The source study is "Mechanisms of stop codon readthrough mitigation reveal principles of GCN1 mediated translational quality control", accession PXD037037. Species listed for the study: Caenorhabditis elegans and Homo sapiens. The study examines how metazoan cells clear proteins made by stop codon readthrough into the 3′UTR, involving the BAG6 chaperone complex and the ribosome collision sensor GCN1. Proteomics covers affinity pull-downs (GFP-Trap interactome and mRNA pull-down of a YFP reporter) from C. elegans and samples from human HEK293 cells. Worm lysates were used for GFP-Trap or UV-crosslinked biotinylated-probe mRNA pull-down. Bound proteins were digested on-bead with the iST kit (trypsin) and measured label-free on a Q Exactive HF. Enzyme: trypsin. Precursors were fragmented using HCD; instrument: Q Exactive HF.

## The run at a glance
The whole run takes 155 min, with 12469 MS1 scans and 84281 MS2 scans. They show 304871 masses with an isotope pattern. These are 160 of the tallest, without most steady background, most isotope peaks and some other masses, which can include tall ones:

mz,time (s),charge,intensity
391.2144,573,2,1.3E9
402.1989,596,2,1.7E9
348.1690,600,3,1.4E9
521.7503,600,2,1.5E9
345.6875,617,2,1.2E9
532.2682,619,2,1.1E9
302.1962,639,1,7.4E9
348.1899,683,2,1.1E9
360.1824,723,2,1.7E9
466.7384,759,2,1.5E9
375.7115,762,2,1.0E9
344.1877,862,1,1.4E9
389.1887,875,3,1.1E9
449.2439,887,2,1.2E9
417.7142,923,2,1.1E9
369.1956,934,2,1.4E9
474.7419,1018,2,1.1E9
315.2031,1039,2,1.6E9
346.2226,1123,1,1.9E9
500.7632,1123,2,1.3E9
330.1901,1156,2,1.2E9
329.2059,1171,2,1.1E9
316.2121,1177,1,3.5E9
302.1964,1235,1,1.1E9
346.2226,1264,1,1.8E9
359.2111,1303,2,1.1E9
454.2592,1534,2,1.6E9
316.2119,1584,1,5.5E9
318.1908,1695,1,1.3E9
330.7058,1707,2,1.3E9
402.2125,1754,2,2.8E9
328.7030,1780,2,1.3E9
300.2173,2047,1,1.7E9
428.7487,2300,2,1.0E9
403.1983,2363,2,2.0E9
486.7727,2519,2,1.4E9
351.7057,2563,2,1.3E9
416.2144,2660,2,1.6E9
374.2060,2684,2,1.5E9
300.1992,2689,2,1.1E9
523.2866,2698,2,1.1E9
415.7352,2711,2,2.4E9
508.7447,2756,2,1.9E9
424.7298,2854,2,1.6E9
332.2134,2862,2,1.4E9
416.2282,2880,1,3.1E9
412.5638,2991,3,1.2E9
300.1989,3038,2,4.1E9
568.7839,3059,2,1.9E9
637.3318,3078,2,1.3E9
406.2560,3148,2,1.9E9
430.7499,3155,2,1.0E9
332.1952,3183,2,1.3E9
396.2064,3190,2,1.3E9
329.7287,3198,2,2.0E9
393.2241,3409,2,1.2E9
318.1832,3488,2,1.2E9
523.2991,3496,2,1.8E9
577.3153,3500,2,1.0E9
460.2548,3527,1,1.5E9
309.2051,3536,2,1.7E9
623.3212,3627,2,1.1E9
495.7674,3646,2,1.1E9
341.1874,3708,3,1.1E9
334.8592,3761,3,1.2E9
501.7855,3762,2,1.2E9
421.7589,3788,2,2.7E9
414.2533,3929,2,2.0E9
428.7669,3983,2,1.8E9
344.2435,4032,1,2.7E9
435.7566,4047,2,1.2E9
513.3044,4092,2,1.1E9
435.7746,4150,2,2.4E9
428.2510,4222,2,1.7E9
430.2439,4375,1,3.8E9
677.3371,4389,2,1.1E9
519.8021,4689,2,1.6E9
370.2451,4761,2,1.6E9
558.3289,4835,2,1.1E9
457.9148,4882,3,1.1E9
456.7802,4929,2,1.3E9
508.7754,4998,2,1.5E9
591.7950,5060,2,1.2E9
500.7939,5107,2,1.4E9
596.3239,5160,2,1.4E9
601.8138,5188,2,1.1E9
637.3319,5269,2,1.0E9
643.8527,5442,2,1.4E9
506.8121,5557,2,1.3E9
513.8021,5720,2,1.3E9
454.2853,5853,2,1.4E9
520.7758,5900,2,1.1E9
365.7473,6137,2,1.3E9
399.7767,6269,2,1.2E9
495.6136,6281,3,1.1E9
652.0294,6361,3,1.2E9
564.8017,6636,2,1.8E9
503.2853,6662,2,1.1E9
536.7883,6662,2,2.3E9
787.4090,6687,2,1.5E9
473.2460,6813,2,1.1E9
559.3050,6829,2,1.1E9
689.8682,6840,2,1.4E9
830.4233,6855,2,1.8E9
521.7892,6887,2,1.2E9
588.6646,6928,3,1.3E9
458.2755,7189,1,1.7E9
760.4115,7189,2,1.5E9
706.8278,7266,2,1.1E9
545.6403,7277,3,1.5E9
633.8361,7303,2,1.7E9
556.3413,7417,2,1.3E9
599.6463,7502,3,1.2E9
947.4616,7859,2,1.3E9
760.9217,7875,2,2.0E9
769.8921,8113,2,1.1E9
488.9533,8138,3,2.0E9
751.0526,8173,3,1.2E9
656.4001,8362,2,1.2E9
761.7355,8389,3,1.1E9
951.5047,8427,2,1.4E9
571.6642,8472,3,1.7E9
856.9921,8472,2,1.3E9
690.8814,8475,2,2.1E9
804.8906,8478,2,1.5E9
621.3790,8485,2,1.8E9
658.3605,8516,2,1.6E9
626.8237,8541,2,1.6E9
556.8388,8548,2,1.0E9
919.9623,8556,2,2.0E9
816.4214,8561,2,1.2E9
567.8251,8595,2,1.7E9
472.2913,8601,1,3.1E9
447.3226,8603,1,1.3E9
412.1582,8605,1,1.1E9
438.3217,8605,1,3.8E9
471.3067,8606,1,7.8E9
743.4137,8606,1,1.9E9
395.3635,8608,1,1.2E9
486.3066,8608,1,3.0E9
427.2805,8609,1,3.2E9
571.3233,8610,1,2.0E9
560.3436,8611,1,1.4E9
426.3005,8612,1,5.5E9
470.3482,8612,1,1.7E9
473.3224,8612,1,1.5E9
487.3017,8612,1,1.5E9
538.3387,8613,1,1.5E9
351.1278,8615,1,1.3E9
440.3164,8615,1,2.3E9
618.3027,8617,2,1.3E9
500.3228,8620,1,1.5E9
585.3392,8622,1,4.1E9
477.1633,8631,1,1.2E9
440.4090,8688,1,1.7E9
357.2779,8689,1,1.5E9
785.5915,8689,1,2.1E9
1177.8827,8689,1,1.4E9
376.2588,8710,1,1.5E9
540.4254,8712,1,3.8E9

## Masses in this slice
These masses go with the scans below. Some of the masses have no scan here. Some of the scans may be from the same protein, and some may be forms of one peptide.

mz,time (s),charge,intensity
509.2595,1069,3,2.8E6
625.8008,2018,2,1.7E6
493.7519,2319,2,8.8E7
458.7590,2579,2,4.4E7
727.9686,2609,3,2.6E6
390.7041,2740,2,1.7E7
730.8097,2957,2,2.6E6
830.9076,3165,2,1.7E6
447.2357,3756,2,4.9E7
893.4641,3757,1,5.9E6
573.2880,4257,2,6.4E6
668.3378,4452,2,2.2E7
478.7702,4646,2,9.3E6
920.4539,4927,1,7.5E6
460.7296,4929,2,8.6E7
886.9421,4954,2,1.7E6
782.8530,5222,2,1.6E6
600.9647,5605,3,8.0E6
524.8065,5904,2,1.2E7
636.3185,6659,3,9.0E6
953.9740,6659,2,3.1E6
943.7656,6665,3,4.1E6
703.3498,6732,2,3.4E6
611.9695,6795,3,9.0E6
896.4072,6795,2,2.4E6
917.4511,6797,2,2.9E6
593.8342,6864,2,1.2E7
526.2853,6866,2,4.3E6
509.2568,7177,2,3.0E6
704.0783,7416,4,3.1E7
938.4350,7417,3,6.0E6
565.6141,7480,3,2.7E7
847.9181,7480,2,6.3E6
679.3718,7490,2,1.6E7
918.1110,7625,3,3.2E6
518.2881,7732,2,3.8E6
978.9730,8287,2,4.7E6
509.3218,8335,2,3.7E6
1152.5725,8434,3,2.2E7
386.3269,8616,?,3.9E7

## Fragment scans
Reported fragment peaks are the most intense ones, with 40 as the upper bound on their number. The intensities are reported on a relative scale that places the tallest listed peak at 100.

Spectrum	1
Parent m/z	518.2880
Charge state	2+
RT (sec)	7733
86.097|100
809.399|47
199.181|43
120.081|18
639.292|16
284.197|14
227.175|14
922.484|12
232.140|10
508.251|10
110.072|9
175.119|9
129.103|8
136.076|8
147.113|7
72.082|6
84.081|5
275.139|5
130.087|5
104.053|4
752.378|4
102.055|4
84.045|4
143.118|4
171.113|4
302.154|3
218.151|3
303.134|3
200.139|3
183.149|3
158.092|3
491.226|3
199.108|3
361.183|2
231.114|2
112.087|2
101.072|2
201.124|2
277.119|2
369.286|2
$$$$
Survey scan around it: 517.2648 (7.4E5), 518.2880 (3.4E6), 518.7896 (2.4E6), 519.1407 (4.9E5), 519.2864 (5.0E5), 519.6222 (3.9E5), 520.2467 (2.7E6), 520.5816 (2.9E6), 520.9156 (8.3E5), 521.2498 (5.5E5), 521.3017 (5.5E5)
Fragment ions:
m/z 175.119: y1
m/z 232.140: y2
m/z 361.183: y3
m/z 508.251: y4
m/z 639.292: y5
m/z 752.378: y6
m/z 809.399: y7
m/z 922.484: y8
m/z 227.175: b2
m/z 284.197: b3
m/z 158.092: y1-NH3
m/z 491.226: y4-NH3
m/z 199.181: a2
m/z 143.118: internal LG-CO
m/z 171.113: internal LG
m/z 277.119: internal FE
m/z 302.154: internal GLM
m/z 84.045: E-H2O immonium
m/z 86.097: L/I immonium
m/z 102.055: E immonium
m/z 104.053: M immonium
m/z 112.087: R-NH3 immonium
m/z 120.081: F immonium
Call: ILGLMFEGR
Certainty: 0.99

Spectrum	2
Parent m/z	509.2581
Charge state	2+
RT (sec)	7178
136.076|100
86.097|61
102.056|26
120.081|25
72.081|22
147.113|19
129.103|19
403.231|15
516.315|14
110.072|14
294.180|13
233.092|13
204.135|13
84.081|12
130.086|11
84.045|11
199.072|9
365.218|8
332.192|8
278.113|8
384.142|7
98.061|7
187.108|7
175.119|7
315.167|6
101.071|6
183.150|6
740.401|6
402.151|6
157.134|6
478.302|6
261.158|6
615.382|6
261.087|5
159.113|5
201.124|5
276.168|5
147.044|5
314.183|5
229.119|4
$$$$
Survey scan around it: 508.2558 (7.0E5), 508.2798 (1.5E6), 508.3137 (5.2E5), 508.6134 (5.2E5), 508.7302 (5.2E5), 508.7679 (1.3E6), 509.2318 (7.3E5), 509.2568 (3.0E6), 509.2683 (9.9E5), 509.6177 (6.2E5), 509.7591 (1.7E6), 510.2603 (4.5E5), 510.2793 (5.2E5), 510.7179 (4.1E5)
Fragment ions:
m/z 147.113: y1
m/z 294.180: y2
m/z 365.218: y3
m/z 478.302: y4
m/z 740.401: y6
m/z 278.113: b2
m/z 129.103: y1-H2O
m/z 130.086: y1-NH3
m/z 276.168: y2-H2O
m/z 261.087: b2-NH3
m/z 201.124: internal DL-CO
m/z 229.119: internal DL
m/z 84.081: K-NH3 immonium
m/z 86.097: L/I immonium
m/z 120.081: F immonium
m/z 136.076: Y immonium
Call: YNFDLAFK
Certainty: 0.99

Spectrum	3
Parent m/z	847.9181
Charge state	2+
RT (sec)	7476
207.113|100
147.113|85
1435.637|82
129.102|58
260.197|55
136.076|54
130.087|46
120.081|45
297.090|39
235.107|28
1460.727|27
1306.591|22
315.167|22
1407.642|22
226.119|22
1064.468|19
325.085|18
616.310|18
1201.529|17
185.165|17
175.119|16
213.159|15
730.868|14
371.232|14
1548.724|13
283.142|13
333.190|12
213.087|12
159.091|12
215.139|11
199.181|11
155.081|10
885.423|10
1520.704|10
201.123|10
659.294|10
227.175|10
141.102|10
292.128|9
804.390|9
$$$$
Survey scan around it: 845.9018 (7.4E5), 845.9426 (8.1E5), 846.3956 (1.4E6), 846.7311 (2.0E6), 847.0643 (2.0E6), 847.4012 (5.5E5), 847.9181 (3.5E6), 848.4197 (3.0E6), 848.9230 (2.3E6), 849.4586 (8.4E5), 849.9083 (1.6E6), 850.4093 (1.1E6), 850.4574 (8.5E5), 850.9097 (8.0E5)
Fragment ions:
m/z 147.113: y1
m/z 260.197: y2
m/z 1460.727: y13
m/z 730.868: y13^2
m/z 804.390: y14^2
m/z 235.107: b2
m/z 292.128: b3
m/z 1064.468: b10
m/z 1306.591: b12
m/z 1435.637: b13
m/z 1548.724: b14
m/z 129.102: y1-H2O
m/z 130.087: y1-NH3
m/z 371.232: y3-H2O
m/z 207.113: a2
m/z 1407.642: a13
m/z 120.081: F immonium
Call: SFGGSDLERDLEEIK
Certainty: 0.99

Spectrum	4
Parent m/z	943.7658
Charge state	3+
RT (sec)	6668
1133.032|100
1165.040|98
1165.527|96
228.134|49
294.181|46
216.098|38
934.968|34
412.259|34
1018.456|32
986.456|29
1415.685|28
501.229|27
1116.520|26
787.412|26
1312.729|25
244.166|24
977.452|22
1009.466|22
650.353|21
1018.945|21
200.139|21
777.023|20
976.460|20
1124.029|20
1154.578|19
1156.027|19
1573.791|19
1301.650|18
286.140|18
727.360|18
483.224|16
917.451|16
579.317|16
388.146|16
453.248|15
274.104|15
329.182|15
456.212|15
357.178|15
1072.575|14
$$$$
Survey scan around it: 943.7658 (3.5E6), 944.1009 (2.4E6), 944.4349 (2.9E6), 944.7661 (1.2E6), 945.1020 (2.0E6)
Fragment ions:
m/z 294.181: y2
m/z 579.317: y5
m/z 650.353: y6
m/z 787.412: y7
m/z 1116.520: y20^2
m/z 1165.040: y21^2
m/z 286.140: b3
m/z 501.229: b5
m/z 1133.032: y21-CH4SO^2
m/z 1156.027: y21-H2O^2
m/z 483.224: b5-H2O
m/z 216.098: internal GGT
m/z 329.182: internal LNT
m/z 357.178: internal AGLD
Call: GDLNTPGGTYEVESM[+15.9949]GFRDHAGLDFK
Certainty: 0.90

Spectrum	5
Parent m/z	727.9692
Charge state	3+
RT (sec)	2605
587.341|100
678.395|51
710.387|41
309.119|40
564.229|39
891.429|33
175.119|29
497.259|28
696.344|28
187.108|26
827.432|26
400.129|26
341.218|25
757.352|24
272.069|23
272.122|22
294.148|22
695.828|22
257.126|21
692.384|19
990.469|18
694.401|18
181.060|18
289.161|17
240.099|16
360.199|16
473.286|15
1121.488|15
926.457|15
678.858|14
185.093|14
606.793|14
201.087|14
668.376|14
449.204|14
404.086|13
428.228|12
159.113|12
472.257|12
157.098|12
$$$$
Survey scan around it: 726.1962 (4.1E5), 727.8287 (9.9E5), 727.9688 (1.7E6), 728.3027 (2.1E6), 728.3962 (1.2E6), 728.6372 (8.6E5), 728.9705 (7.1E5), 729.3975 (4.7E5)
Fragment ions: nothing assigned
Call: unknown

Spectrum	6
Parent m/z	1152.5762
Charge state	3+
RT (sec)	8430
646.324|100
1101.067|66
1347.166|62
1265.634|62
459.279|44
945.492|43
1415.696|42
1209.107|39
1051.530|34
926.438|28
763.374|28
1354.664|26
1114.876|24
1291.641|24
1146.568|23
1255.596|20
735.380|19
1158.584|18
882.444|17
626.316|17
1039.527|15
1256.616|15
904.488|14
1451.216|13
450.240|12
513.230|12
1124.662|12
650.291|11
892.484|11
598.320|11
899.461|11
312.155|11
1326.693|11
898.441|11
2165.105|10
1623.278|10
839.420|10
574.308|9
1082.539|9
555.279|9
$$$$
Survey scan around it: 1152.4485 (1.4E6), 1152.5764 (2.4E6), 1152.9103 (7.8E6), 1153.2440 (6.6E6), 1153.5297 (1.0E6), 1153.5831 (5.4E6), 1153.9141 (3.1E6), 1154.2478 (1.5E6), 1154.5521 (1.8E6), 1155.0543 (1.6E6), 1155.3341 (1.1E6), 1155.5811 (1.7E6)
Fragment ions:
m/z 459.279: y3
m/z 574.308: y4
m/z 899.461: y7
m/z 450.240: y7^2
m/z 1291.641: y10
m/z 646.324: y10^2
m/z 839.420: y14^2
m/z 945.492: y16^2
m/z 1051.530: y18^2
m/z 1101.067: y19^2
m/z 1158.584: y20^2
m/z 1209.107: y21^2
m/z 1265.634: y22^2
m/z 1347.166: y23^2
m/z 1415.696: y24^2
m/z 1451.216: y25^2
m/z 1623.278: y28^2
m/z 1114.876: y29^3
m/z 555.279: b5
m/z 626.316: b6
m/z 763.374: b7
m/z 926.438: b8
m/z 1039.527: b9
m/z 1255.596: b11
m/z 1354.664: b12
m/z 2165.105: b20
m/z 882.444: y7-NH3
m/z 598.320: a6
m/z 735.380: a7
m/z 898.441: a8
m/z 1146.568: precursor-H2O^3
m/z 312.155: internal DVP
m/z 513.230: internal PTENA
m/z 650.291: internal PTENAH
Call: LPTENAHYLTDVPDVLTVADTQYPVEDQRR
Certainty: 0.99

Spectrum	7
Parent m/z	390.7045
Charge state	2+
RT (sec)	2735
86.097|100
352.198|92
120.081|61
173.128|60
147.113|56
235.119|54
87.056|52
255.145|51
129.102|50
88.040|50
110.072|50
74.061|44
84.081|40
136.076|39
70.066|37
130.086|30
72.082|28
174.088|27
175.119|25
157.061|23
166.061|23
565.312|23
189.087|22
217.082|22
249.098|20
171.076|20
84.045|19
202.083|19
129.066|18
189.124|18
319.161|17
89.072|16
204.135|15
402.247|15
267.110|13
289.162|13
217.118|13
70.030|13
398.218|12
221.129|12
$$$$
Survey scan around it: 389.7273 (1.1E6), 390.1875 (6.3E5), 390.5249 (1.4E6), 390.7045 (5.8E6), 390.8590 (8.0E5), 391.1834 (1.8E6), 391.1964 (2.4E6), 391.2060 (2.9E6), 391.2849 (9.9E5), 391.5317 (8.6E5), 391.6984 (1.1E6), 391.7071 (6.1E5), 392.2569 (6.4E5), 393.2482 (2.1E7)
Fragment ions:
m/z 255.145: y2
m/z 352.198: y3
m/z 202.083: b2
m/z 87.056: a1
m/z 174.088: a2
m/z 70.066: P immonium
m/z 72.082: V immonium
m/z 86.097: L/I immonium
m/z 110.072: H immonium
Call: NSNLPHV
Certainty: 0.80

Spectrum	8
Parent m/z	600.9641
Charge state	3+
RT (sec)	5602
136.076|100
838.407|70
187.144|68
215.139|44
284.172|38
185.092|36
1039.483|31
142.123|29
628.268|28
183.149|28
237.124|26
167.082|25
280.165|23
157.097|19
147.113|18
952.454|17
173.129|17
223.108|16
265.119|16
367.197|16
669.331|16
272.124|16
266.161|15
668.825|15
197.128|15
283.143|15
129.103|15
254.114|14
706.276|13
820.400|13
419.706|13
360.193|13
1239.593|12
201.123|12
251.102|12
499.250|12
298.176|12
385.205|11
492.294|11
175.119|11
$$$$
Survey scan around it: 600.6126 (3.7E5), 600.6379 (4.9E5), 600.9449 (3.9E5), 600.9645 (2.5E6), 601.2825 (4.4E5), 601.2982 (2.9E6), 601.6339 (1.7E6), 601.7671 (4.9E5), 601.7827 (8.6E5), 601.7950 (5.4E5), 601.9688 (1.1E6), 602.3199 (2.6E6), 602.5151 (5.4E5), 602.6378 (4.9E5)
Fragment ions:
m/z 147.113: y1
m/z 284.172: y2
m/z 628.268: y5
m/z 838.407: y7
m/z 419.706: y7^2
m/z 952.454: y8
m/z 1039.483: y9
m/z 1239.593: y11
m/z 668.825: y12^2
m/z 215.139: b2
m/z 129.103: y1-H2O
m/z 266.161: y2-H2O
m/z 820.400: y7-H2O
m/z 197.128: b2-H2O
m/z 360.193: b3-H2O
m/z 187.144: a2
m/z 157.097: internal SP-CO
m/z 167.082: internal SP-H2O
m/z 173.129: internal SL-CO
m/z 185.092: internal SP
m/z 201.123: internal SL
m/z 223.108: internal YS-CO
m/z 237.124: internal TY-CO
m/z 251.102: internal YS
m/z 254.114: internal SPS-H2O
m/z 265.119: internal TY
m/z 272.124: internal SPS
m/z 280.165: internal PSL-H2O
m/z 298.176: internal PSL
m/z 499.250: internal PSLSN
m/z 136.076: Y immonium
m/z 669.331: y12^2 iso1
Call: ITYSPSLSNPLNDDHK
Certainty: 0.99

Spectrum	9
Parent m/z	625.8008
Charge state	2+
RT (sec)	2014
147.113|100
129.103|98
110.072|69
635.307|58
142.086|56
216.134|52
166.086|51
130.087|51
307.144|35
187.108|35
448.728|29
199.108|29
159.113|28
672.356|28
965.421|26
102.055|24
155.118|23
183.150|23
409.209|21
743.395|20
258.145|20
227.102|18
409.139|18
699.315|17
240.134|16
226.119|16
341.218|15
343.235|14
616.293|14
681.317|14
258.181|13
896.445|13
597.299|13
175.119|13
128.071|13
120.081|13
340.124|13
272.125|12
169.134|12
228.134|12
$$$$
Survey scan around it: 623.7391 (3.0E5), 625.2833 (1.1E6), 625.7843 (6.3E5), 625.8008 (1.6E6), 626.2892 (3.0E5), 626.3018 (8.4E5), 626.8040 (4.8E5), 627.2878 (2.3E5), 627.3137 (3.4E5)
Fragment ions: nothing assigned
Call: unassigned

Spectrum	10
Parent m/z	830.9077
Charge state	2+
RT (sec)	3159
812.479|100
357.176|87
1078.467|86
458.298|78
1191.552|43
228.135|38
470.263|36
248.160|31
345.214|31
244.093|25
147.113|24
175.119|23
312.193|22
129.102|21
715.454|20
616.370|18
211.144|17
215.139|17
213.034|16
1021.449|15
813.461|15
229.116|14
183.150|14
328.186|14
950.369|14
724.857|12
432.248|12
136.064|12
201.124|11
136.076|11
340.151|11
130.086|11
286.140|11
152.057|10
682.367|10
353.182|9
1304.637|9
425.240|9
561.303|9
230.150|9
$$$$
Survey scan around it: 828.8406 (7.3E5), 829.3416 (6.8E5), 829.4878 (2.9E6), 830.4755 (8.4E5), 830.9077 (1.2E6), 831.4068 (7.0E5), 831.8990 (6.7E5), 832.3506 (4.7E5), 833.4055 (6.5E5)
Fragment ions:
m/z 147.113: y1
m/z 561.303: y4
m/z 1021.449: y8
m/z 1078.467: y9
m/z 1191.552: y10
m/z 1304.637: y11
m/z 228.135: b2
m/z 357.176: b3
m/z 470.263: b4
m/z 129.102: y1-H2O
m/z 130.086: y1-NH3
m/z 340.151: b3-NH3
Call: INELIGSEEDEERK
Certainty: 0.99

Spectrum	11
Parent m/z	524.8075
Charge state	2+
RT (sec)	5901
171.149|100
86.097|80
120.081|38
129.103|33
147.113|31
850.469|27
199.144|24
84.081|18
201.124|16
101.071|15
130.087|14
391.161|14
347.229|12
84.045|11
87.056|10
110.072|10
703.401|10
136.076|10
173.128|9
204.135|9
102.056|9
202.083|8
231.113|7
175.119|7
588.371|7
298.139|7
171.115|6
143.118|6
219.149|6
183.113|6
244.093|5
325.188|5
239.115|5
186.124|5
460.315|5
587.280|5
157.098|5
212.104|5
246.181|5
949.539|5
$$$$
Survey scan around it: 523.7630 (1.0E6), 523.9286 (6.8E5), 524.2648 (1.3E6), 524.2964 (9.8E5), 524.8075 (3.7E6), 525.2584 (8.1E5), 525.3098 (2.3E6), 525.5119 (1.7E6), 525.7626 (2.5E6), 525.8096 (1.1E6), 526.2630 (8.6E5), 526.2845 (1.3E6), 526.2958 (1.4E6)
Fragment ions:
m/z 147.113: y1
m/z 246.181: y2
m/z 347.229: y3
m/z 460.315: y4
m/z 588.371: y5
m/z 703.401: y6
m/z 850.469: y7
m/z 949.539: y8
m/z 199.144: b2
m/z 129.103: y1-H2O
m/z 130.087: y1-NH3
m/z 171.149: a2
m/z 173.128: internal TV-CO
m/z 183.113: internal TV-H2O
m/z 201.124: internal TV
m/z 244.093: internal DQ
m/z 391.161: internal FDQ
m/z 84.045: Q-NH3 immonium
m/z 84.081: K-NH3 immonium
m/z 86.097: L/I immonium
m/z 101.071: Q immonium
m/z 120.081: F immonium
Call: VVFDQLTVK
Certainty: 0.99

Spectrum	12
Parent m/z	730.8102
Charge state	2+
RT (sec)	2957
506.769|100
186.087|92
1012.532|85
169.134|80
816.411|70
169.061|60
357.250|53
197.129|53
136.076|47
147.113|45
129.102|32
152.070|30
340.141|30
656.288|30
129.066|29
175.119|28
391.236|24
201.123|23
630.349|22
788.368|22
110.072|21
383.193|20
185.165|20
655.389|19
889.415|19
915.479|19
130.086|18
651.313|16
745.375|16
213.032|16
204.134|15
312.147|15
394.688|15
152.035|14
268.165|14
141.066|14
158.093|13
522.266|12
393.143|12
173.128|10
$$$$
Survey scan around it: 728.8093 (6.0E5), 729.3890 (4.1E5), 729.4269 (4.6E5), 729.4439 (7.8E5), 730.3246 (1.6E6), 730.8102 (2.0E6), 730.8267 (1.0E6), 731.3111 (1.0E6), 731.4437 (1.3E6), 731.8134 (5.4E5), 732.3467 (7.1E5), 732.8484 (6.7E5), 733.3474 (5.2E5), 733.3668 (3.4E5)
Fragment ions: nothing assigned
Call: unassigned

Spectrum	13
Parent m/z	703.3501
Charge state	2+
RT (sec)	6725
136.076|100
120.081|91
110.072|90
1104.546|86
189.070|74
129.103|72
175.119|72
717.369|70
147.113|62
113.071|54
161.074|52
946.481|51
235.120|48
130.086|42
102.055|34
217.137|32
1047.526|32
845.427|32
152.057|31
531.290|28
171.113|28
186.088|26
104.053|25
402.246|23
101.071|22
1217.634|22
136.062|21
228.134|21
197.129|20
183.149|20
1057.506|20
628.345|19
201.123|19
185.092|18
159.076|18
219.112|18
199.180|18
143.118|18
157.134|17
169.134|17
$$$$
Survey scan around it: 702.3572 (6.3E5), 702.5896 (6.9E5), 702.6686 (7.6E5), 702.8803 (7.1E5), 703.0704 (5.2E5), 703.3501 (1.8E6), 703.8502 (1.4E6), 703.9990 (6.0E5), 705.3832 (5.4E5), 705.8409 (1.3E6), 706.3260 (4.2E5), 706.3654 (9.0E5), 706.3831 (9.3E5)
Fragment ions:
m/z 175.119: y1
m/z 402.246: y3
m/z 531.290: y4
m/z 717.369: y5
m/z 845.427: y6
m/z 946.481: y7
m/z 1047.526: y8
m/z 1104.546: y9
m/z 1217.634: y10
m/z 189.070: b2
m/z 161.074: a2
m/z 101.071: Q immonium
m/z 102.055: E immonium
m/z 104.053: M immonium
Call: GMLGTTQWENLR
Certainty: 0.99

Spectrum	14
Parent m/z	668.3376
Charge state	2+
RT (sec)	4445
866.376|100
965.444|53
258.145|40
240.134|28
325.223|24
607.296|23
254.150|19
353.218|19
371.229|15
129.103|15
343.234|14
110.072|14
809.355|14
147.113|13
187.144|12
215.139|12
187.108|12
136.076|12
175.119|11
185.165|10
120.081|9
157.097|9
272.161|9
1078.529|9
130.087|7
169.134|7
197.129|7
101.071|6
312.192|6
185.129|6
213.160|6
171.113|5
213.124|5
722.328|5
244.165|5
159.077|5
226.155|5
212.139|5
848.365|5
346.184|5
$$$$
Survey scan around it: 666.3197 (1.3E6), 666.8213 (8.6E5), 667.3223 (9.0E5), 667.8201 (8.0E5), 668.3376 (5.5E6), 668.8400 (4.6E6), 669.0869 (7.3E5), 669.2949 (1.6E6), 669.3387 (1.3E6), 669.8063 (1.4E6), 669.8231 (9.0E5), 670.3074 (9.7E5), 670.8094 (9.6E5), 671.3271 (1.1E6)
Fragment ions:
m/z 175.119: y1
m/z 346.184: y3
m/z 607.296: y5
m/z 722.328: y6
m/z 809.355: y7
m/z 866.376: y8
m/z 965.444: y9
m/z 1078.529: y10
m/z 157.097: b2
m/z 258.145: b3
m/z 371.229: b4
m/z 848.365: y8-H2O
m/z 240.134: b3-H2O
m/z 353.218: b4-H2O
m/z 129.103: a2
m/z 343.234: a4
m/z 159.077: internal GT
m/z 185.165: internal LV-CO
m/z 187.144: internal TL-CO
m/z 197.129: internal TL-H2O
m/z 213.160: internal LV
m/z 215.139: internal TL
m/z 254.150: internal GTL-H2O
m/z 272.161: internal GTL
m/z 120.081: F immonium
Call: VGTLVGSDNFGNR
Certainty: 0.99

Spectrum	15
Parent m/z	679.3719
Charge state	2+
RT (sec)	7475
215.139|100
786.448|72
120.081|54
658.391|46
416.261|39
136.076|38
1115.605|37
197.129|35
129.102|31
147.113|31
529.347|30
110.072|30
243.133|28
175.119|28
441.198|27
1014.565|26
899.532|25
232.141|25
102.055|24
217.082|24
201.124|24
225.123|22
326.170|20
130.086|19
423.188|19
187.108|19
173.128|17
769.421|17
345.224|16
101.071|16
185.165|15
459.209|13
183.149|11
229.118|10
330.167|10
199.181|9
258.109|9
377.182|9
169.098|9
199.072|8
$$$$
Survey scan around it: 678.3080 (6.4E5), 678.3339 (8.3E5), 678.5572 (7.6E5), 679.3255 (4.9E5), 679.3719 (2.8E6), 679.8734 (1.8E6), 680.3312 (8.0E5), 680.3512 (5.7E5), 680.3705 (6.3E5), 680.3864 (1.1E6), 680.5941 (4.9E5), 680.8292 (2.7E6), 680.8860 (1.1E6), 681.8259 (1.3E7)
Fragment ions:
m/z 175.119: y1
m/z 232.141: y2
m/z 345.224: y3
m/z 416.261: y4
m/z 529.347: y5
m/z 658.391: y6
m/z 786.448: y7
m/z 899.532: y8
m/z 1014.565: y9
m/z 1115.605: y10
m/z 243.133: b2
m/z 459.209: b4
m/z 769.421: y7-NH3
m/z 225.123: b2-H2O
m/z 326.170: b3-H2O
m/z 441.198: b4-H2O
m/z 102.055: a1
m/z 215.139: a2
m/z 199.072: internal TD-H2O
m/z 201.124: internal DI-CO
m/z 217.082: internal TD
m/z 229.118: internal DI
m/z 258.109: internal QE
m/z 330.167: internal LTD
m/z 101.071: Q immonium
Call: ELTDIQEIALGR
Certainty: 0.99

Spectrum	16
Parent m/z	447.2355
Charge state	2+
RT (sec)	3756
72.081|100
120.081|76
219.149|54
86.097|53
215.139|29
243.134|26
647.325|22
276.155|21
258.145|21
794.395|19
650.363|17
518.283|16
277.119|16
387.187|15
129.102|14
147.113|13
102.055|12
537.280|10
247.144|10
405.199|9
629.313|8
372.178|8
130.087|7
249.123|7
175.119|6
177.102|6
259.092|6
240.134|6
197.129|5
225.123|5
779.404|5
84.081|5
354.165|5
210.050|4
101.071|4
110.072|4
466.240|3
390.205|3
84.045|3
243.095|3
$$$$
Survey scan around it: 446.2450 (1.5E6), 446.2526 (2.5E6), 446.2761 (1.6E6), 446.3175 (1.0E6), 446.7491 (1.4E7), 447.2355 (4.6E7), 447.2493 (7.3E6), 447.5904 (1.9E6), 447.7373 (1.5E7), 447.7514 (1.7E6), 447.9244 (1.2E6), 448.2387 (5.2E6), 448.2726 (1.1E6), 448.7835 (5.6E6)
Fragment ions:
m/z 147.113: y1
m/z 276.155: y2
m/z 405.199: y3
m/z 518.283: y4
m/z 647.325: y5
m/z 794.395: y6
m/z 247.144: b2
m/z 129.102: y1-H2O
m/z 130.087: y1-NH3
m/z 258.145: y2-H2O
m/z 387.187: y3-H2O
m/z 629.313: y5-H2O
m/z 219.149: a2
m/z 215.139: internal EL-CO
m/z 225.123: internal EL-H2O
m/z 243.134: internal EL
m/z 249.123: internal FE-CO
m/z 259.092: internal EE
m/z 277.119: internal FE
m/z 354.165: internal ELE-H2O
m/z 372.178: internal ELE
m/z 390.205: internal FEL
m/z 72.081: V immonium
m/z 84.045: E-H2O immonium
m/z 84.081: K-NH3 immonium
m/z 86.097: L/I immonium
m/z 102.055: E immonium
m/z 120.081: F immonium
Call: VFELEEK
Certainty: 0.99

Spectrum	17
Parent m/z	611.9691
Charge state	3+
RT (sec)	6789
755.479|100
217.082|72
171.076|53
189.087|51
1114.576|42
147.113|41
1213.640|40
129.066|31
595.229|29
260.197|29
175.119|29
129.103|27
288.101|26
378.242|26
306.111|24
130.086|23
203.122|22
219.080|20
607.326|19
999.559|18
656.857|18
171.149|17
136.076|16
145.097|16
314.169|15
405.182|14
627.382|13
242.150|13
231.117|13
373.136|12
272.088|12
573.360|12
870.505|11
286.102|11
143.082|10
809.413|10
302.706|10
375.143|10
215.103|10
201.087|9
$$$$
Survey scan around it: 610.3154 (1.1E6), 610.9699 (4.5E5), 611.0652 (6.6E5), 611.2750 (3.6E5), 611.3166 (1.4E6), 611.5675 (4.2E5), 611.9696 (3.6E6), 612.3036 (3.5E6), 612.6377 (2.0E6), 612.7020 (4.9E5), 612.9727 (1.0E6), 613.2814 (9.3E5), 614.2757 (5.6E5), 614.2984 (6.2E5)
Fragment ions:
m/z 147.113: y1
m/z 260.197: y2
m/z 755.479: y6
m/z 378.242: y6^2
m/z 870.505: y7
m/z 1114.576: y9
m/z 1213.640: y10
m/z 607.326: y10^2
m/z 656.857: y11^2
m/z 809.413: y14^2
m/z 217.082: b2
m/z 129.103: y1-H2O
m/z 130.086: y1-NH3
m/z 286.102: b3-H2O
m/z 373.136: b4-H2O
m/z 189.087: a2
m/z 203.122: internal MV-CO
m/z 215.103: internal VD
m/z 219.080: internal SM
m/z 231.117: internal MV
m/z 288.101: internal SSM-H2O
m/z 306.111: internal SSM
m/z 314.169: internal VVD
m/z 405.182: internal SSMV
Call: TDSSMVVDEDPLRELK
Certainty: 0.99

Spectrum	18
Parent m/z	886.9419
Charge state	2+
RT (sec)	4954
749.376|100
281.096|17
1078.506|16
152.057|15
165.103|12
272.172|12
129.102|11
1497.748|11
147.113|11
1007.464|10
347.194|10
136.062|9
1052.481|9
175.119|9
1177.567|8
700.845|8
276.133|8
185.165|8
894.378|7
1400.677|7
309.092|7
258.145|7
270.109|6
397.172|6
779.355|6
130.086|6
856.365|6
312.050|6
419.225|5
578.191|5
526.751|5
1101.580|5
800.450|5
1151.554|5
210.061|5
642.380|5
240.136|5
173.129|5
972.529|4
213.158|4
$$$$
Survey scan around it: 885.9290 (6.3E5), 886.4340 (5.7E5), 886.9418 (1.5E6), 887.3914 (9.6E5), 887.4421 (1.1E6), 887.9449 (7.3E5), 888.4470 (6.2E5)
Fragment ions: nothing assigned
Call: unidentified

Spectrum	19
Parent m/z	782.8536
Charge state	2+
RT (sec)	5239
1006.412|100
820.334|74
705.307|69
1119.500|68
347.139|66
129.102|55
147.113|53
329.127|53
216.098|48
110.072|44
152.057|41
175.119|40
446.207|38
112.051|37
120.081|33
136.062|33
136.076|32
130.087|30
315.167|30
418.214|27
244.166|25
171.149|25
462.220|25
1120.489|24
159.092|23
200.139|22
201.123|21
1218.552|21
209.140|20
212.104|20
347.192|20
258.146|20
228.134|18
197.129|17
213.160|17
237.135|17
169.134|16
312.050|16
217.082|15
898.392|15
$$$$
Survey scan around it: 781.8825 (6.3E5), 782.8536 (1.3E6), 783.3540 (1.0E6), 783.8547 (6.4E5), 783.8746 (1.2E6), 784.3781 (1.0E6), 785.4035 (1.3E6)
Fragment ions:
m/z 147.113: y1
m/z 347.192: y3
m/z 462.220: y4
m/z 705.307: y7
m/z 820.334: y8
m/z 1006.412: y9
m/z 1119.500: y10
m/z 347.139: b3
m/z 446.207: b4
m/z 129.102: y1-H2O
m/z 130.087: y1-NH3
m/z 258.146: y2-H2O
m/z 329.127: b3-H2O
m/z 418.214: a4
m/z 200.139: internal QV-CO
m/z 213.160: internal VL
m/z 216.098: internal SQ
m/z 228.134: internal QV
m/z 315.167: internal SQV
m/z 159.092: W immonium
Call: MSQVLWDGGEDAEK
Certainty: 0.99

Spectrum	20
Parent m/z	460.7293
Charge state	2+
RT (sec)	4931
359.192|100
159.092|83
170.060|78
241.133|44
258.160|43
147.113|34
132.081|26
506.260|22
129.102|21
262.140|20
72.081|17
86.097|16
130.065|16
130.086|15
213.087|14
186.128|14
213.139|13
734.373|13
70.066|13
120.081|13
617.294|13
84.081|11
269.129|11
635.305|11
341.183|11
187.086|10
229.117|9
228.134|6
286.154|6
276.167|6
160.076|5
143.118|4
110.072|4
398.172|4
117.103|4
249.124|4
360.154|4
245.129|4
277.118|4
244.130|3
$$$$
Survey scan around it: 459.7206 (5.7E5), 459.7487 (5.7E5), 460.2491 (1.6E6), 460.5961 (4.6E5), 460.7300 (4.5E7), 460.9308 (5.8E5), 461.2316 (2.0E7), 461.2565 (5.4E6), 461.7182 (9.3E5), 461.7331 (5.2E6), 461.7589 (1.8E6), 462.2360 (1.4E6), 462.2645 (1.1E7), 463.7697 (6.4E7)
Fragment ions:
m/z 147.113: y1
m/z 262.140: y2
m/z 359.192: y3
m/z 506.260: y4
m/z 635.305: y5
m/z 734.373: y6
m/z 286.154: b2
m/z 129.102: y1-H2O
m/z 130.086: y1-NH3
m/z 244.130: y2-H2O
m/z 341.183: y3-H2O
m/z 617.294: y5-H2O
m/z 258.160: a2
m/z 213.087: internal PD
m/z 229.117: internal VE
m/z 245.129: internal FP
m/z 249.124: internal EF-CO
m/z 277.118: internal EF
m/z 360.154: internal FPD
m/z 70.066: P immonium
m/z 72.081: V immonium
m/z 84.081: K-NH3 immonium
m/z 120.081: F immonium
m/z 159.092: W immonium
Call: WVEFPDK
Certainty: 0.99

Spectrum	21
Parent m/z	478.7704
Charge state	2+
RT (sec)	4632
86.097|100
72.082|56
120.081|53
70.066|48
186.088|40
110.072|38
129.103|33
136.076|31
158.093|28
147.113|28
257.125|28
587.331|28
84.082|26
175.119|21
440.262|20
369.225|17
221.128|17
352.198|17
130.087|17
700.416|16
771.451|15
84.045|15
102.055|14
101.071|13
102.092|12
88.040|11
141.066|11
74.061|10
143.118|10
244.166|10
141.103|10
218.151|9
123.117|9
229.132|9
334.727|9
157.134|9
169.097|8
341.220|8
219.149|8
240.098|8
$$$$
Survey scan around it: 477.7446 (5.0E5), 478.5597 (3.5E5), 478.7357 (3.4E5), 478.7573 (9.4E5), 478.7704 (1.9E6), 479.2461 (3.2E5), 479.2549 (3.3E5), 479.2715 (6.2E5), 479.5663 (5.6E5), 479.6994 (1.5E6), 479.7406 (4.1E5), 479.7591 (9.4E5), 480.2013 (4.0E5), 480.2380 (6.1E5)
Fragment ions:
m/z 175.119: y1
m/z 369.225: y3
m/z 440.262: y4
m/z 587.331: y5
m/z 700.416: y6
m/z 771.451: y7
m/z 186.088: b2
m/z 257.125: b3
m/z 240.098: b3-NH3
m/z 352.198: b4-H2O
m/z 158.093: a2
m/z 229.132: a3
m/z 141.103: internal AP-CO
m/z 169.097: internal AP
m/z 70.066: P immonium
m/z 86.097: L/I immonium
m/z 120.081: F immonium
Call: NAALFAPPR
Certainty: 0.99

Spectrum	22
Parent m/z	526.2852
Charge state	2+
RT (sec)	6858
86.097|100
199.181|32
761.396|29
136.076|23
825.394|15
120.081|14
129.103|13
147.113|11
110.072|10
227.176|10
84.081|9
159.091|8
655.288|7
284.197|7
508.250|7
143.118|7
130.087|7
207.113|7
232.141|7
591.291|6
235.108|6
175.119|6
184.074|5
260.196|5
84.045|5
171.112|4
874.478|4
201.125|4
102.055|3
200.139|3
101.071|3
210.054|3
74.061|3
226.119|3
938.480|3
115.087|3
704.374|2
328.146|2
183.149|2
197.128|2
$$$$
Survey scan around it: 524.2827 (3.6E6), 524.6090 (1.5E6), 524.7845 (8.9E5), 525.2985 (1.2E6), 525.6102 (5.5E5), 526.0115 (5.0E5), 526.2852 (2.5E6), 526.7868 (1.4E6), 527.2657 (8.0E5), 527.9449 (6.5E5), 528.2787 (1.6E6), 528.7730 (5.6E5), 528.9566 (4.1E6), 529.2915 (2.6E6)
Against scan 1, the neutral mass is about 15.99 Da heavier. Recurring here: that scan's b2, b3, y1, y2 and y4. Moved by the same mass: that scan's y5 to 655.288, y7 to 825.394, y8 to 938.480.
Fragment ions:
m/z 175.119: y1
m/z 232.141: y2
m/z 508.250: y4
m/z 655.288: y5
m/z 328.146: y5^2
m/z 825.394: y7
m/z 938.480: y8
m/z 227.176: b2
m/z 284.197: b3
m/z 591.291: y5-CH4SO
m/z 704.374: y6-CH4SO
m/z 761.396: y7-CH4SO
m/z 874.478: y8-CH4SO
m/z 199.181: a2
m/z 143.118: internal LG-CO
m/z 171.112: internal LG
m/z 84.045: E-H2O immonium
m/z 86.097: L/I immonium
m/z 102.055: E immonium
m/z 120.081: F immonium
Call: ILGLM[+15.9949]FEGR
Certainty: 0.99

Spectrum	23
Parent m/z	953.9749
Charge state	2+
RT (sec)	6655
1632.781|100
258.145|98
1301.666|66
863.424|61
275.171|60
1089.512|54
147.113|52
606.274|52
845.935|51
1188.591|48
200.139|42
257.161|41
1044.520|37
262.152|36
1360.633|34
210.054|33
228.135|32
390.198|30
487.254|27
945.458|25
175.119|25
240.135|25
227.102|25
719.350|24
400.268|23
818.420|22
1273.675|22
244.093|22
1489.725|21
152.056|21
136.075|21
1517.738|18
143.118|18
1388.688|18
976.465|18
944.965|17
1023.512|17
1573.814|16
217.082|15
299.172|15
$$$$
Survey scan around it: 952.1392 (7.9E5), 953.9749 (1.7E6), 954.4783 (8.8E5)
Fragment ions:
m/z 147.113: y1
m/z 275.171: y2
m/z 390.198: y3
m/z 606.274: y5
m/z 719.350: y6
m/z 818.420: y7
m/z 1044.520: y9
m/z 845.935: y14^2
m/z 217.082: b2
m/z 863.424: b7
m/z 1089.512: b9
m/z 1188.591: b10
m/z 1301.666: b11
m/z 1388.688: b12
m/z 1517.738: b13
m/z 1632.781: b14
m/z 257.161: y2-H2O
m/z 258.145: y2-NH3
m/z 1273.675: a11
m/z 944.965: precursor-H2O^2
m/z 945.458: precursor-NH3^2
m/z 227.102: internal EP
m/z 244.093: internal DQ
Call: TDLTRFEPEVLSEDQK
Certainty: 0.99

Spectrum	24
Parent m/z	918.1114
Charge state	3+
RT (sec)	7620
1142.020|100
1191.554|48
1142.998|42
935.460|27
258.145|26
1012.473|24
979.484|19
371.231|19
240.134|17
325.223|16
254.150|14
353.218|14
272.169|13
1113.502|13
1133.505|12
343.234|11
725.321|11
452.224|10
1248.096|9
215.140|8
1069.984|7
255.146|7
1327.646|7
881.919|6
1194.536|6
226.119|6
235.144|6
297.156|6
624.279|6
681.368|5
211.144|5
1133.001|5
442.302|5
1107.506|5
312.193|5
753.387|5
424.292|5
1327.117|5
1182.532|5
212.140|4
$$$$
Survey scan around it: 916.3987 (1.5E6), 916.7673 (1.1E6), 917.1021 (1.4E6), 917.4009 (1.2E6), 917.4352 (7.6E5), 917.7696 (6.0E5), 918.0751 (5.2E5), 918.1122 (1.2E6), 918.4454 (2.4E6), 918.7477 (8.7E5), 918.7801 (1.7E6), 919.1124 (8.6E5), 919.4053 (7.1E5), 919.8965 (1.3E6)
Fragment ions:
m/z 272.169: y2
m/z 681.368: y5
m/z 881.919: y14^2
m/z 1012.473: y16^2
m/z 1069.984: y17^2
m/z 1113.502: y18^2
m/z 1142.020: y19^2
m/z 1248.096: y21^2
m/z 1327.117: y23^2
m/z 258.145: b3
m/z 371.231: b4
m/z 1191.554: b21^2
m/z 255.146: y2-NH3
m/z 1133.001: y19-H2O^2
m/z 1133.505: y19-NH3^2
m/z 240.134: b3-H2O
m/z 353.218: b4-H2O
m/z 1182.532: b21-H2O^2
m/z 343.234: a4
m/z 215.140: internal TL
Call: VGTLVGSDNFGNRYYENNAYFVPR
Certainty: 0.90

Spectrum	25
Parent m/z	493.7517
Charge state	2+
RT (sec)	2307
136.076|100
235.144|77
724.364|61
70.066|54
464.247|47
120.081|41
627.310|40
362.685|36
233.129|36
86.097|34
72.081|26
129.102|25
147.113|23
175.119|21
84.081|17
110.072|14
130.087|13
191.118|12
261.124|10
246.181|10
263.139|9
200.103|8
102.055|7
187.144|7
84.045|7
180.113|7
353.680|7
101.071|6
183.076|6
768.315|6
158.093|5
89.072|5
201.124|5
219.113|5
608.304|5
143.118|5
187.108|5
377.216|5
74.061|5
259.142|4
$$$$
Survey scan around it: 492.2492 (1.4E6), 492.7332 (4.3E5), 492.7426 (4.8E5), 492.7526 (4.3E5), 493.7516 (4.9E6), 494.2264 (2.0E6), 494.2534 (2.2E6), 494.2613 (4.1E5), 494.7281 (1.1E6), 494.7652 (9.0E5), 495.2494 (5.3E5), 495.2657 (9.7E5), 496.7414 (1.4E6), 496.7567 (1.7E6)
Fragment ions:
m/z 175.119: y1
m/z 377.216: y3
m/z 464.247: y4
m/z 627.310: y5
m/z 724.364: y6
m/z 362.685: y6^2
m/z 263.139: b2
m/z 158.093: y1-NH3
m/z 259.142: y2-NH3
m/z 353.680: y6-H2O^2
m/z 235.144: a2
m/z 233.129: internal PY-CO
m/z 261.124: internal PY
m/z 70.066: P immonium
m/z 72.081: V immonium
m/z 74.061: T immonium
m/z 136.076: Y immonium
Call: YVPYSTTR
Certainty: 0.99

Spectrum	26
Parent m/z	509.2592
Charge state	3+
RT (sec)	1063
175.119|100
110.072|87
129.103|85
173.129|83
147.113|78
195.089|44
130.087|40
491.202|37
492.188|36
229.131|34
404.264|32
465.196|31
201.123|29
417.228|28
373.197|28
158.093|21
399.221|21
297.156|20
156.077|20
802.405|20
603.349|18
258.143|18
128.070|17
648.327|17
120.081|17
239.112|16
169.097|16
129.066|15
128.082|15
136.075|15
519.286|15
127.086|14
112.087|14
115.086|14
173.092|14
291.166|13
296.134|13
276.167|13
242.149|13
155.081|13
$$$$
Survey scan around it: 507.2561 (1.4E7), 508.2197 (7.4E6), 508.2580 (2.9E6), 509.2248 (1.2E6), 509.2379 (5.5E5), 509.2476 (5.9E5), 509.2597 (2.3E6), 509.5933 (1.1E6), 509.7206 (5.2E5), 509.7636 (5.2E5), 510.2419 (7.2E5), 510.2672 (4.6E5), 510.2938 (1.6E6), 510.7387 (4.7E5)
Fragment ions:
m/z 147.113: y1
m/z 404.264: y3
m/z 519.286: y4
m/z 648.327: y5
m/z 373.197: y6^2
m/z 802.405: y7
m/z 201.123: b2
m/z 258.143: b3
m/z 129.103: y1-H2O
m/z 130.087: y1-NH3
m/z 173.129: a2
m/z 296.134: internal GHT
m/z 110.072: H immonium
m/z 112.087: R-NH3 immonium
Call: TVGHTVEGPEDTRK
Certainty: 0.99

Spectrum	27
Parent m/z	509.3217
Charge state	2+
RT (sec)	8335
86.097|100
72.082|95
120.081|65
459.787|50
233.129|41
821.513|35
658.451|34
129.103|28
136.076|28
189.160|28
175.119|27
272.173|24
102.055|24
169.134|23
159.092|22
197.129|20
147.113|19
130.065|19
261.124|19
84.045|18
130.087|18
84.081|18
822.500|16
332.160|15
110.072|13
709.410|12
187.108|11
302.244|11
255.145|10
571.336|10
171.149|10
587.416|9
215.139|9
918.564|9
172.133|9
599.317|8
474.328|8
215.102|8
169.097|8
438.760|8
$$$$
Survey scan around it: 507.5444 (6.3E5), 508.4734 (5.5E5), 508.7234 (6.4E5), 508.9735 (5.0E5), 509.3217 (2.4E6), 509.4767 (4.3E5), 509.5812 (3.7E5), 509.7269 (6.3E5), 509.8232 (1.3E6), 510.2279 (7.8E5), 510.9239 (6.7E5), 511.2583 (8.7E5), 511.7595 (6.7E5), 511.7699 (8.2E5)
Fragment ions:
m/z 147.113: y1
m/z 821.513: y6
m/z 918.564: y7
m/z 459.787: y7^2
m/z 197.129: b2
m/z 129.103: y1-H2O
m/z 130.087: y1-NH3
m/z 169.134: a2
m/z 72.082: V immonium
m/z 84.081: K-NH3 immonium
m/z 86.097: L/I immonium
m/z 136.076: Y immonium
Call: VPK[+58.0055]YVLIK
Certainty: 0.35

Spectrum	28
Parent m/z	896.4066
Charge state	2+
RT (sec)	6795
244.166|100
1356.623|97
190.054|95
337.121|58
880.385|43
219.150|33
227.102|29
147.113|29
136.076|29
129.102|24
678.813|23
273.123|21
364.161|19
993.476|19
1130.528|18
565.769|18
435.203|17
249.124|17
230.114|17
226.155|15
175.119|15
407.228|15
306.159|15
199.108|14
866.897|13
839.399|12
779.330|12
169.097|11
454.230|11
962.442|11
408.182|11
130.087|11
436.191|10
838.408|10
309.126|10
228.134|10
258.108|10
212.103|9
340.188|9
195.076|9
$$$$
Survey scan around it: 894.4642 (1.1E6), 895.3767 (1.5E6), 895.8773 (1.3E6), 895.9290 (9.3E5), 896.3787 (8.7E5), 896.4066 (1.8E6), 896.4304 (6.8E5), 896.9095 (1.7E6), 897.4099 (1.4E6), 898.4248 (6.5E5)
Fragment ions:
m/z 175.119: y1
m/z 306.159: y2
m/z 435.203: y3
m/z 779.330: y7
m/z 880.385: y8
m/z 993.476: y9
m/z 1130.528: y10
m/z 565.769: y10^2
m/z 1356.623: y12
m/z 678.813: y12^2
m/z 190.054: b1
m/z 337.121: b2
m/z 436.191: b3
m/z 273.123: b2-CH4SO
m/z 309.126: a2
m/z 199.108: internal PE-CO
m/z 212.103: internal ATG-H2O
m/z 227.102: internal PE
m/z 230.114: internal ATG
m/z 364.161: internal PEH
Call: [+42.0106]-M[+15.9949]FVPEHITATGDEMR
Certainty: 0.99

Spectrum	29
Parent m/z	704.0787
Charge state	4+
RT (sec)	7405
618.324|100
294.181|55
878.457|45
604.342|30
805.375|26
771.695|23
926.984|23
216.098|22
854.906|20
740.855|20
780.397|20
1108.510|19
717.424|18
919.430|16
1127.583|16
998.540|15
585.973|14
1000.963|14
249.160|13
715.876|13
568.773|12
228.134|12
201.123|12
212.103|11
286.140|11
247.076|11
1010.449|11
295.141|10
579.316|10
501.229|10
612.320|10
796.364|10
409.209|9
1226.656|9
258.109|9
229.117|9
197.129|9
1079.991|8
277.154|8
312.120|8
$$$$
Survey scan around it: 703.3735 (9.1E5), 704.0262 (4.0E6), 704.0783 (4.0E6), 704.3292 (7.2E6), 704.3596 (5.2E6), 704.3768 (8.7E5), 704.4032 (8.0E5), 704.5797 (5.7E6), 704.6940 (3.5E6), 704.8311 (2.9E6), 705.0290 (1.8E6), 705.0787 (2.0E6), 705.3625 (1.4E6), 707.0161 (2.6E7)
Against scan 4, the neutral mass is about 15.99 Da lighter. Recurring here: scan 4's b3, b5, y2 and y5. Moved by the same mass, divided by the ion's charge: that scan's y20^2 to 1108.510.
Fragment ions:
m/z 294.181: y2
m/z 409.209: y3
m/z 579.316: y5
m/z 740.855: y13^2
m/z 805.375: y14^2
m/z 854.906: y15^2
m/z 919.430: y16^2
m/z 1000.963: y17^2
m/z 1079.991: y19^2
m/z 1108.510: y20^2
m/z 771.695: y21^3
m/z 286.140: b3
m/z 501.229: b5
m/z 277.154: y2-NH3
m/z 796.364: y14-H2O^2
m/z 212.103: internal PGG
m/z 216.098: internal GGT
Call: GDLNTPGGTYEVESMGFRDHAGLDFK
Certainty: 0.90

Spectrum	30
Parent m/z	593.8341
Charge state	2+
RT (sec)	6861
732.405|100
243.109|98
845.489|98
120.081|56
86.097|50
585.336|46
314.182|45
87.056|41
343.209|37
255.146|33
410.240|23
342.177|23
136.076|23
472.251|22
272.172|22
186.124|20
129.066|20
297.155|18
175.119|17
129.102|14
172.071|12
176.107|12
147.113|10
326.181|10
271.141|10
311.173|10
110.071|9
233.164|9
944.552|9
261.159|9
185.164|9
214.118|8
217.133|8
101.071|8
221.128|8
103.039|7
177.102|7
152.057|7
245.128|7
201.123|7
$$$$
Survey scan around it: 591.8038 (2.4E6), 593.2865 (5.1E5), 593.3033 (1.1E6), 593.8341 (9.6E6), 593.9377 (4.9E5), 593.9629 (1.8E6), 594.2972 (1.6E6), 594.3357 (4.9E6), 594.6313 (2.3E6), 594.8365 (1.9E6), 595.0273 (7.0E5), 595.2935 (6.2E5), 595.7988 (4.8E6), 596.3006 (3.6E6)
Fragment ions:
m/z 175.119: y1
m/z 272.172: y2
m/z 343.209: y3
m/z 472.251: y4
m/z 585.336: y5
m/z 732.405: y6
m/z 845.489: y7
m/z 944.552: y8
m/z 129.066: b2
m/z 243.109: b3
m/z 342.177: b4
m/z 255.146: y2-NH3
m/z 326.181: y3-NH3
m/z 101.071: a2
m/z 314.182: a4
m/z 172.071: internal GN
m/z 186.124: internal NV-CO
m/z 214.118: internal NV
m/z 233.164: internal LF-CO
m/z 261.159: internal LF
m/z 271.141: internal GNV
m/z 86.097: L/I immonium
m/z 87.056: N immonium
m/z 120.081: F immonium
Call: AGNVLFLEAPR
Certainty: 0.99

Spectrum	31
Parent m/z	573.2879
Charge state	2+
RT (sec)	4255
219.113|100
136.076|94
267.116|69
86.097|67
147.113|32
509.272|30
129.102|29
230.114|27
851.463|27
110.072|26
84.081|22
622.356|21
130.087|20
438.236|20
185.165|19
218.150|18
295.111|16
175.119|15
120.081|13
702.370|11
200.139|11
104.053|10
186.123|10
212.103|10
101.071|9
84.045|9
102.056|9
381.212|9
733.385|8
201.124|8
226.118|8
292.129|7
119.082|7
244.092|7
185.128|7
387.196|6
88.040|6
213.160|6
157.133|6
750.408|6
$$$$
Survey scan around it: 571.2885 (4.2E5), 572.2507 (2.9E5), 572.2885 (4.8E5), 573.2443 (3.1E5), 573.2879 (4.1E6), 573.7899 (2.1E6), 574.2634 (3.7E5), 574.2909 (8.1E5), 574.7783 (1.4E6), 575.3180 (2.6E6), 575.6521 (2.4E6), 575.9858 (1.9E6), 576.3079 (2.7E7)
Fragment ions:
m/z 147.113: y1
m/z 218.150: y2
m/z 381.212: y3
m/z 438.236: y4
m/z 509.272: y5
m/z 622.356: y6
m/z 750.408: y7
m/z 851.463: y8
m/z 295.111: b2
m/z 129.102: y1-H2O
m/z 130.087: y1-NH3
m/z 200.139: y2-H2O
m/z 201.124: y2-NH3
m/z 733.385: y7-NH3
m/z 267.116: a2
m/z 157.133: internal IA-CO
m/z 185.128: internal IA
m/z 212.103: internal TQ-H2O
m/z 230.114: internal TQ
m/z 292.129: internal AGY
m/z 84.045: Q-NH3 immonium
m/z 84.081: K-NH3 immonium
m/z 86.097: L/I immonium
m/z 101.071: Q immonium
m/z 104.053: M immonium
m/z 136.076: Y immonium
Call: YMTQIAGYAK
Certainty: 0.99

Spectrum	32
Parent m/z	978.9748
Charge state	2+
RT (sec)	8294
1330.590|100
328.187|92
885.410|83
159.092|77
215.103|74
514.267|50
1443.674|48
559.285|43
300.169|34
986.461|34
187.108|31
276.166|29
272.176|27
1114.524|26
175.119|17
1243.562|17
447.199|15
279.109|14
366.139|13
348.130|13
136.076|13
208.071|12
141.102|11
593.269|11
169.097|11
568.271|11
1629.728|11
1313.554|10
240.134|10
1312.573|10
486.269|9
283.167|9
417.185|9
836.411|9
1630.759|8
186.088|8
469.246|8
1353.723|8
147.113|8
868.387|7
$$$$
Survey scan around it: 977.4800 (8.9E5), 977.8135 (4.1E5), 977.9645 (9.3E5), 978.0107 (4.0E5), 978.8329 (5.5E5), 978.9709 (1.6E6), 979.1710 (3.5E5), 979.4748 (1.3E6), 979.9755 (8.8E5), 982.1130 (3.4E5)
Fragment ions:
m/z 175.119: y1
m/z 276.166: y2
m/z 568.271: y4
m/z 885.410: y7
m/z 986.461: y8
m/z 1114.524: y9
m/z 1243.562: y10
m/z 1330.590: y11
m/z 1443.674: y12
m/z 215.103: b2
m/z 328.187: b3
m/z 514.267: b4
m/z 868.387: y7-NH3
m/z 1312.573: y11-H2O
m/z 1313.554: y11-NH3
m/z 187.108: a2
m/z 486.269: a4
m/z 272.176: internal LW-CO
m/z 300.169: internal LW
m/z 136.076: Y immonium
m/z 159.092: W immonium
Call: DVLWISEQTPGYYETR
Certainty: 0.99

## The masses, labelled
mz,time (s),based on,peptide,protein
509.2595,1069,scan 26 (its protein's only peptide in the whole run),TVGHTVEGPEDTRK,F52B11.2 (rests on one peptide)
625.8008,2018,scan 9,no label,-
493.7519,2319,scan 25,YVPYSTTR,ndua-12 (or a close relative)
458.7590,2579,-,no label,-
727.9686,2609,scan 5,no label,-
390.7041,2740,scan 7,NSNLPHV (uncertain),"glb-1, if the peptide is right"
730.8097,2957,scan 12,no label,-
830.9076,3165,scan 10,INELIGSEEDEERK,tomm-70
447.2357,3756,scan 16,VFELEEK,mff-2
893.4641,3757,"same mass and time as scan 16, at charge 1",VFELEEK,mff-2
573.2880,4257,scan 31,YMTQIAGYAK,ctsa-2
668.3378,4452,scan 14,VGTLVGSDNFGNR,ndua-12
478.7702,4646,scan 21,NAALFAPPR,tomm-70
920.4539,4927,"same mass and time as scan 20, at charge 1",WVEFPDK,ndua-12
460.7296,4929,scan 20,WVEFPDK,ndua-12
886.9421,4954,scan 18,no label,-
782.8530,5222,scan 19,MSQVLWDGGEDAEK,dhrs-4
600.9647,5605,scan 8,ITYSPSLSNPLNDDHK,mup-4
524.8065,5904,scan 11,VVFDQLTVK,ctsa-2
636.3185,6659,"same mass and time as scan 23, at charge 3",TDLTRFEPEVLSEDQK,tomm-70
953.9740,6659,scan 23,TDLTRFEPEVLSEDQK,tomm-70
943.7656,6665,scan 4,GDLNTPGGTYEVESM[+15.9949]GFRDHAGLDFK,Y54F10AM.8
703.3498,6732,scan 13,GMLGTTQWENLR,ctsa-2
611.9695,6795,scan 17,TDSSMVVDEDPLRELK,mff-2
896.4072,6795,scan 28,[+42.0106]-M[+15.9949]FVPEHITATGDEMR,mff-2
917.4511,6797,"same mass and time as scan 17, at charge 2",TDSSMVVDEDPLRELK,mff-2
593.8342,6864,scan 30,AGNVLFLEAPR,ctsa-2
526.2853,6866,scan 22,ILGLM[+15.9949]FEGR,tgn-38
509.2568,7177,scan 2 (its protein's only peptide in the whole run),YNFDLAFK,Calponin-homology (CH) domain-containing protein (G4SJU0) (rests on one peptide)
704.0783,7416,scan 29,GDLNTPGGTYEVESMGFRDHAGLDFK,Y54F10AM.8
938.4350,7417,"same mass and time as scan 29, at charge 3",GDLNTPGGTYEVESMGFRDHAGLDFK,Y54F10AM.8
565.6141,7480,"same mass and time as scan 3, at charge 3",SFGGSDLERDLEEIK,tomm-70
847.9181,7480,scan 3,SFGGSDLERDLEEIK,tomm-70
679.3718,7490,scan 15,ELTDIQEIALGR,dhrs-4
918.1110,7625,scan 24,VGTLVGSDNFGNRYYENNAYFVPR,ndua-12
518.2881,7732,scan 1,ILGLMFEGR,tgn-38
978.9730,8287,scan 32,DVLWISEQTPGYYETR,Y54F10AM.8
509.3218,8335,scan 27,VPK[+58.0055]YVLIK (only a guess),"acs-2, if the peptide is right"
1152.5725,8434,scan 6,LPTENAHYLTDVPDVLTVADTQYPVEDQRR,mff-2
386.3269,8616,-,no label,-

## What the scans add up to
- Scans 3, 10, 21 and 23: 4 peptides of Mitochondrial import receptor subunit tomm-70 (tomm-70, Q02335). These scans cover residues 34-48, 208-223, 281-294 and 536-544 of its 569 residues.
- Scans 4, 29 and 32: 2 peptides of Putative phospholipase B-like 3 (Y54F10AM.8, Q9BL07). These scans cover residues 377-392 and 489-514 of its 581 residues.
- Scans 6, 16, 17 and 28: 4 peptides of Mitochondrial fission factor (mff-2, P91344). These scans cover residues 1-15, 62-91, 98-113 and 126-132 of its 161 residues.
- Scans 11, 13, 30 and 31: 4 peptides of Carboxypeptidase (ctsa-2, Q94269). These scans cover residues 229-240, 998-1007, 1220-1230 and 1601-1609 of its 2314 residues.
- Scans 14, 20, 24 and 25: 4 peptides of Probable NADH dehydrogenase [ubiquinone] 1 alpha subcomplex subunit 12 (ndua-12, Q9N2W7). These scans cover residues 40-63, 66-72 and 124-131 of its 146 residues. 1 of the peptides could also come from a close relative.
- Scans 15 and 19: 2 peptides of Dehydrogenase/reductase SDR family member 4 (dhrs-4, G5EGA6). These scans cover residues 198-223 of its 260 residues.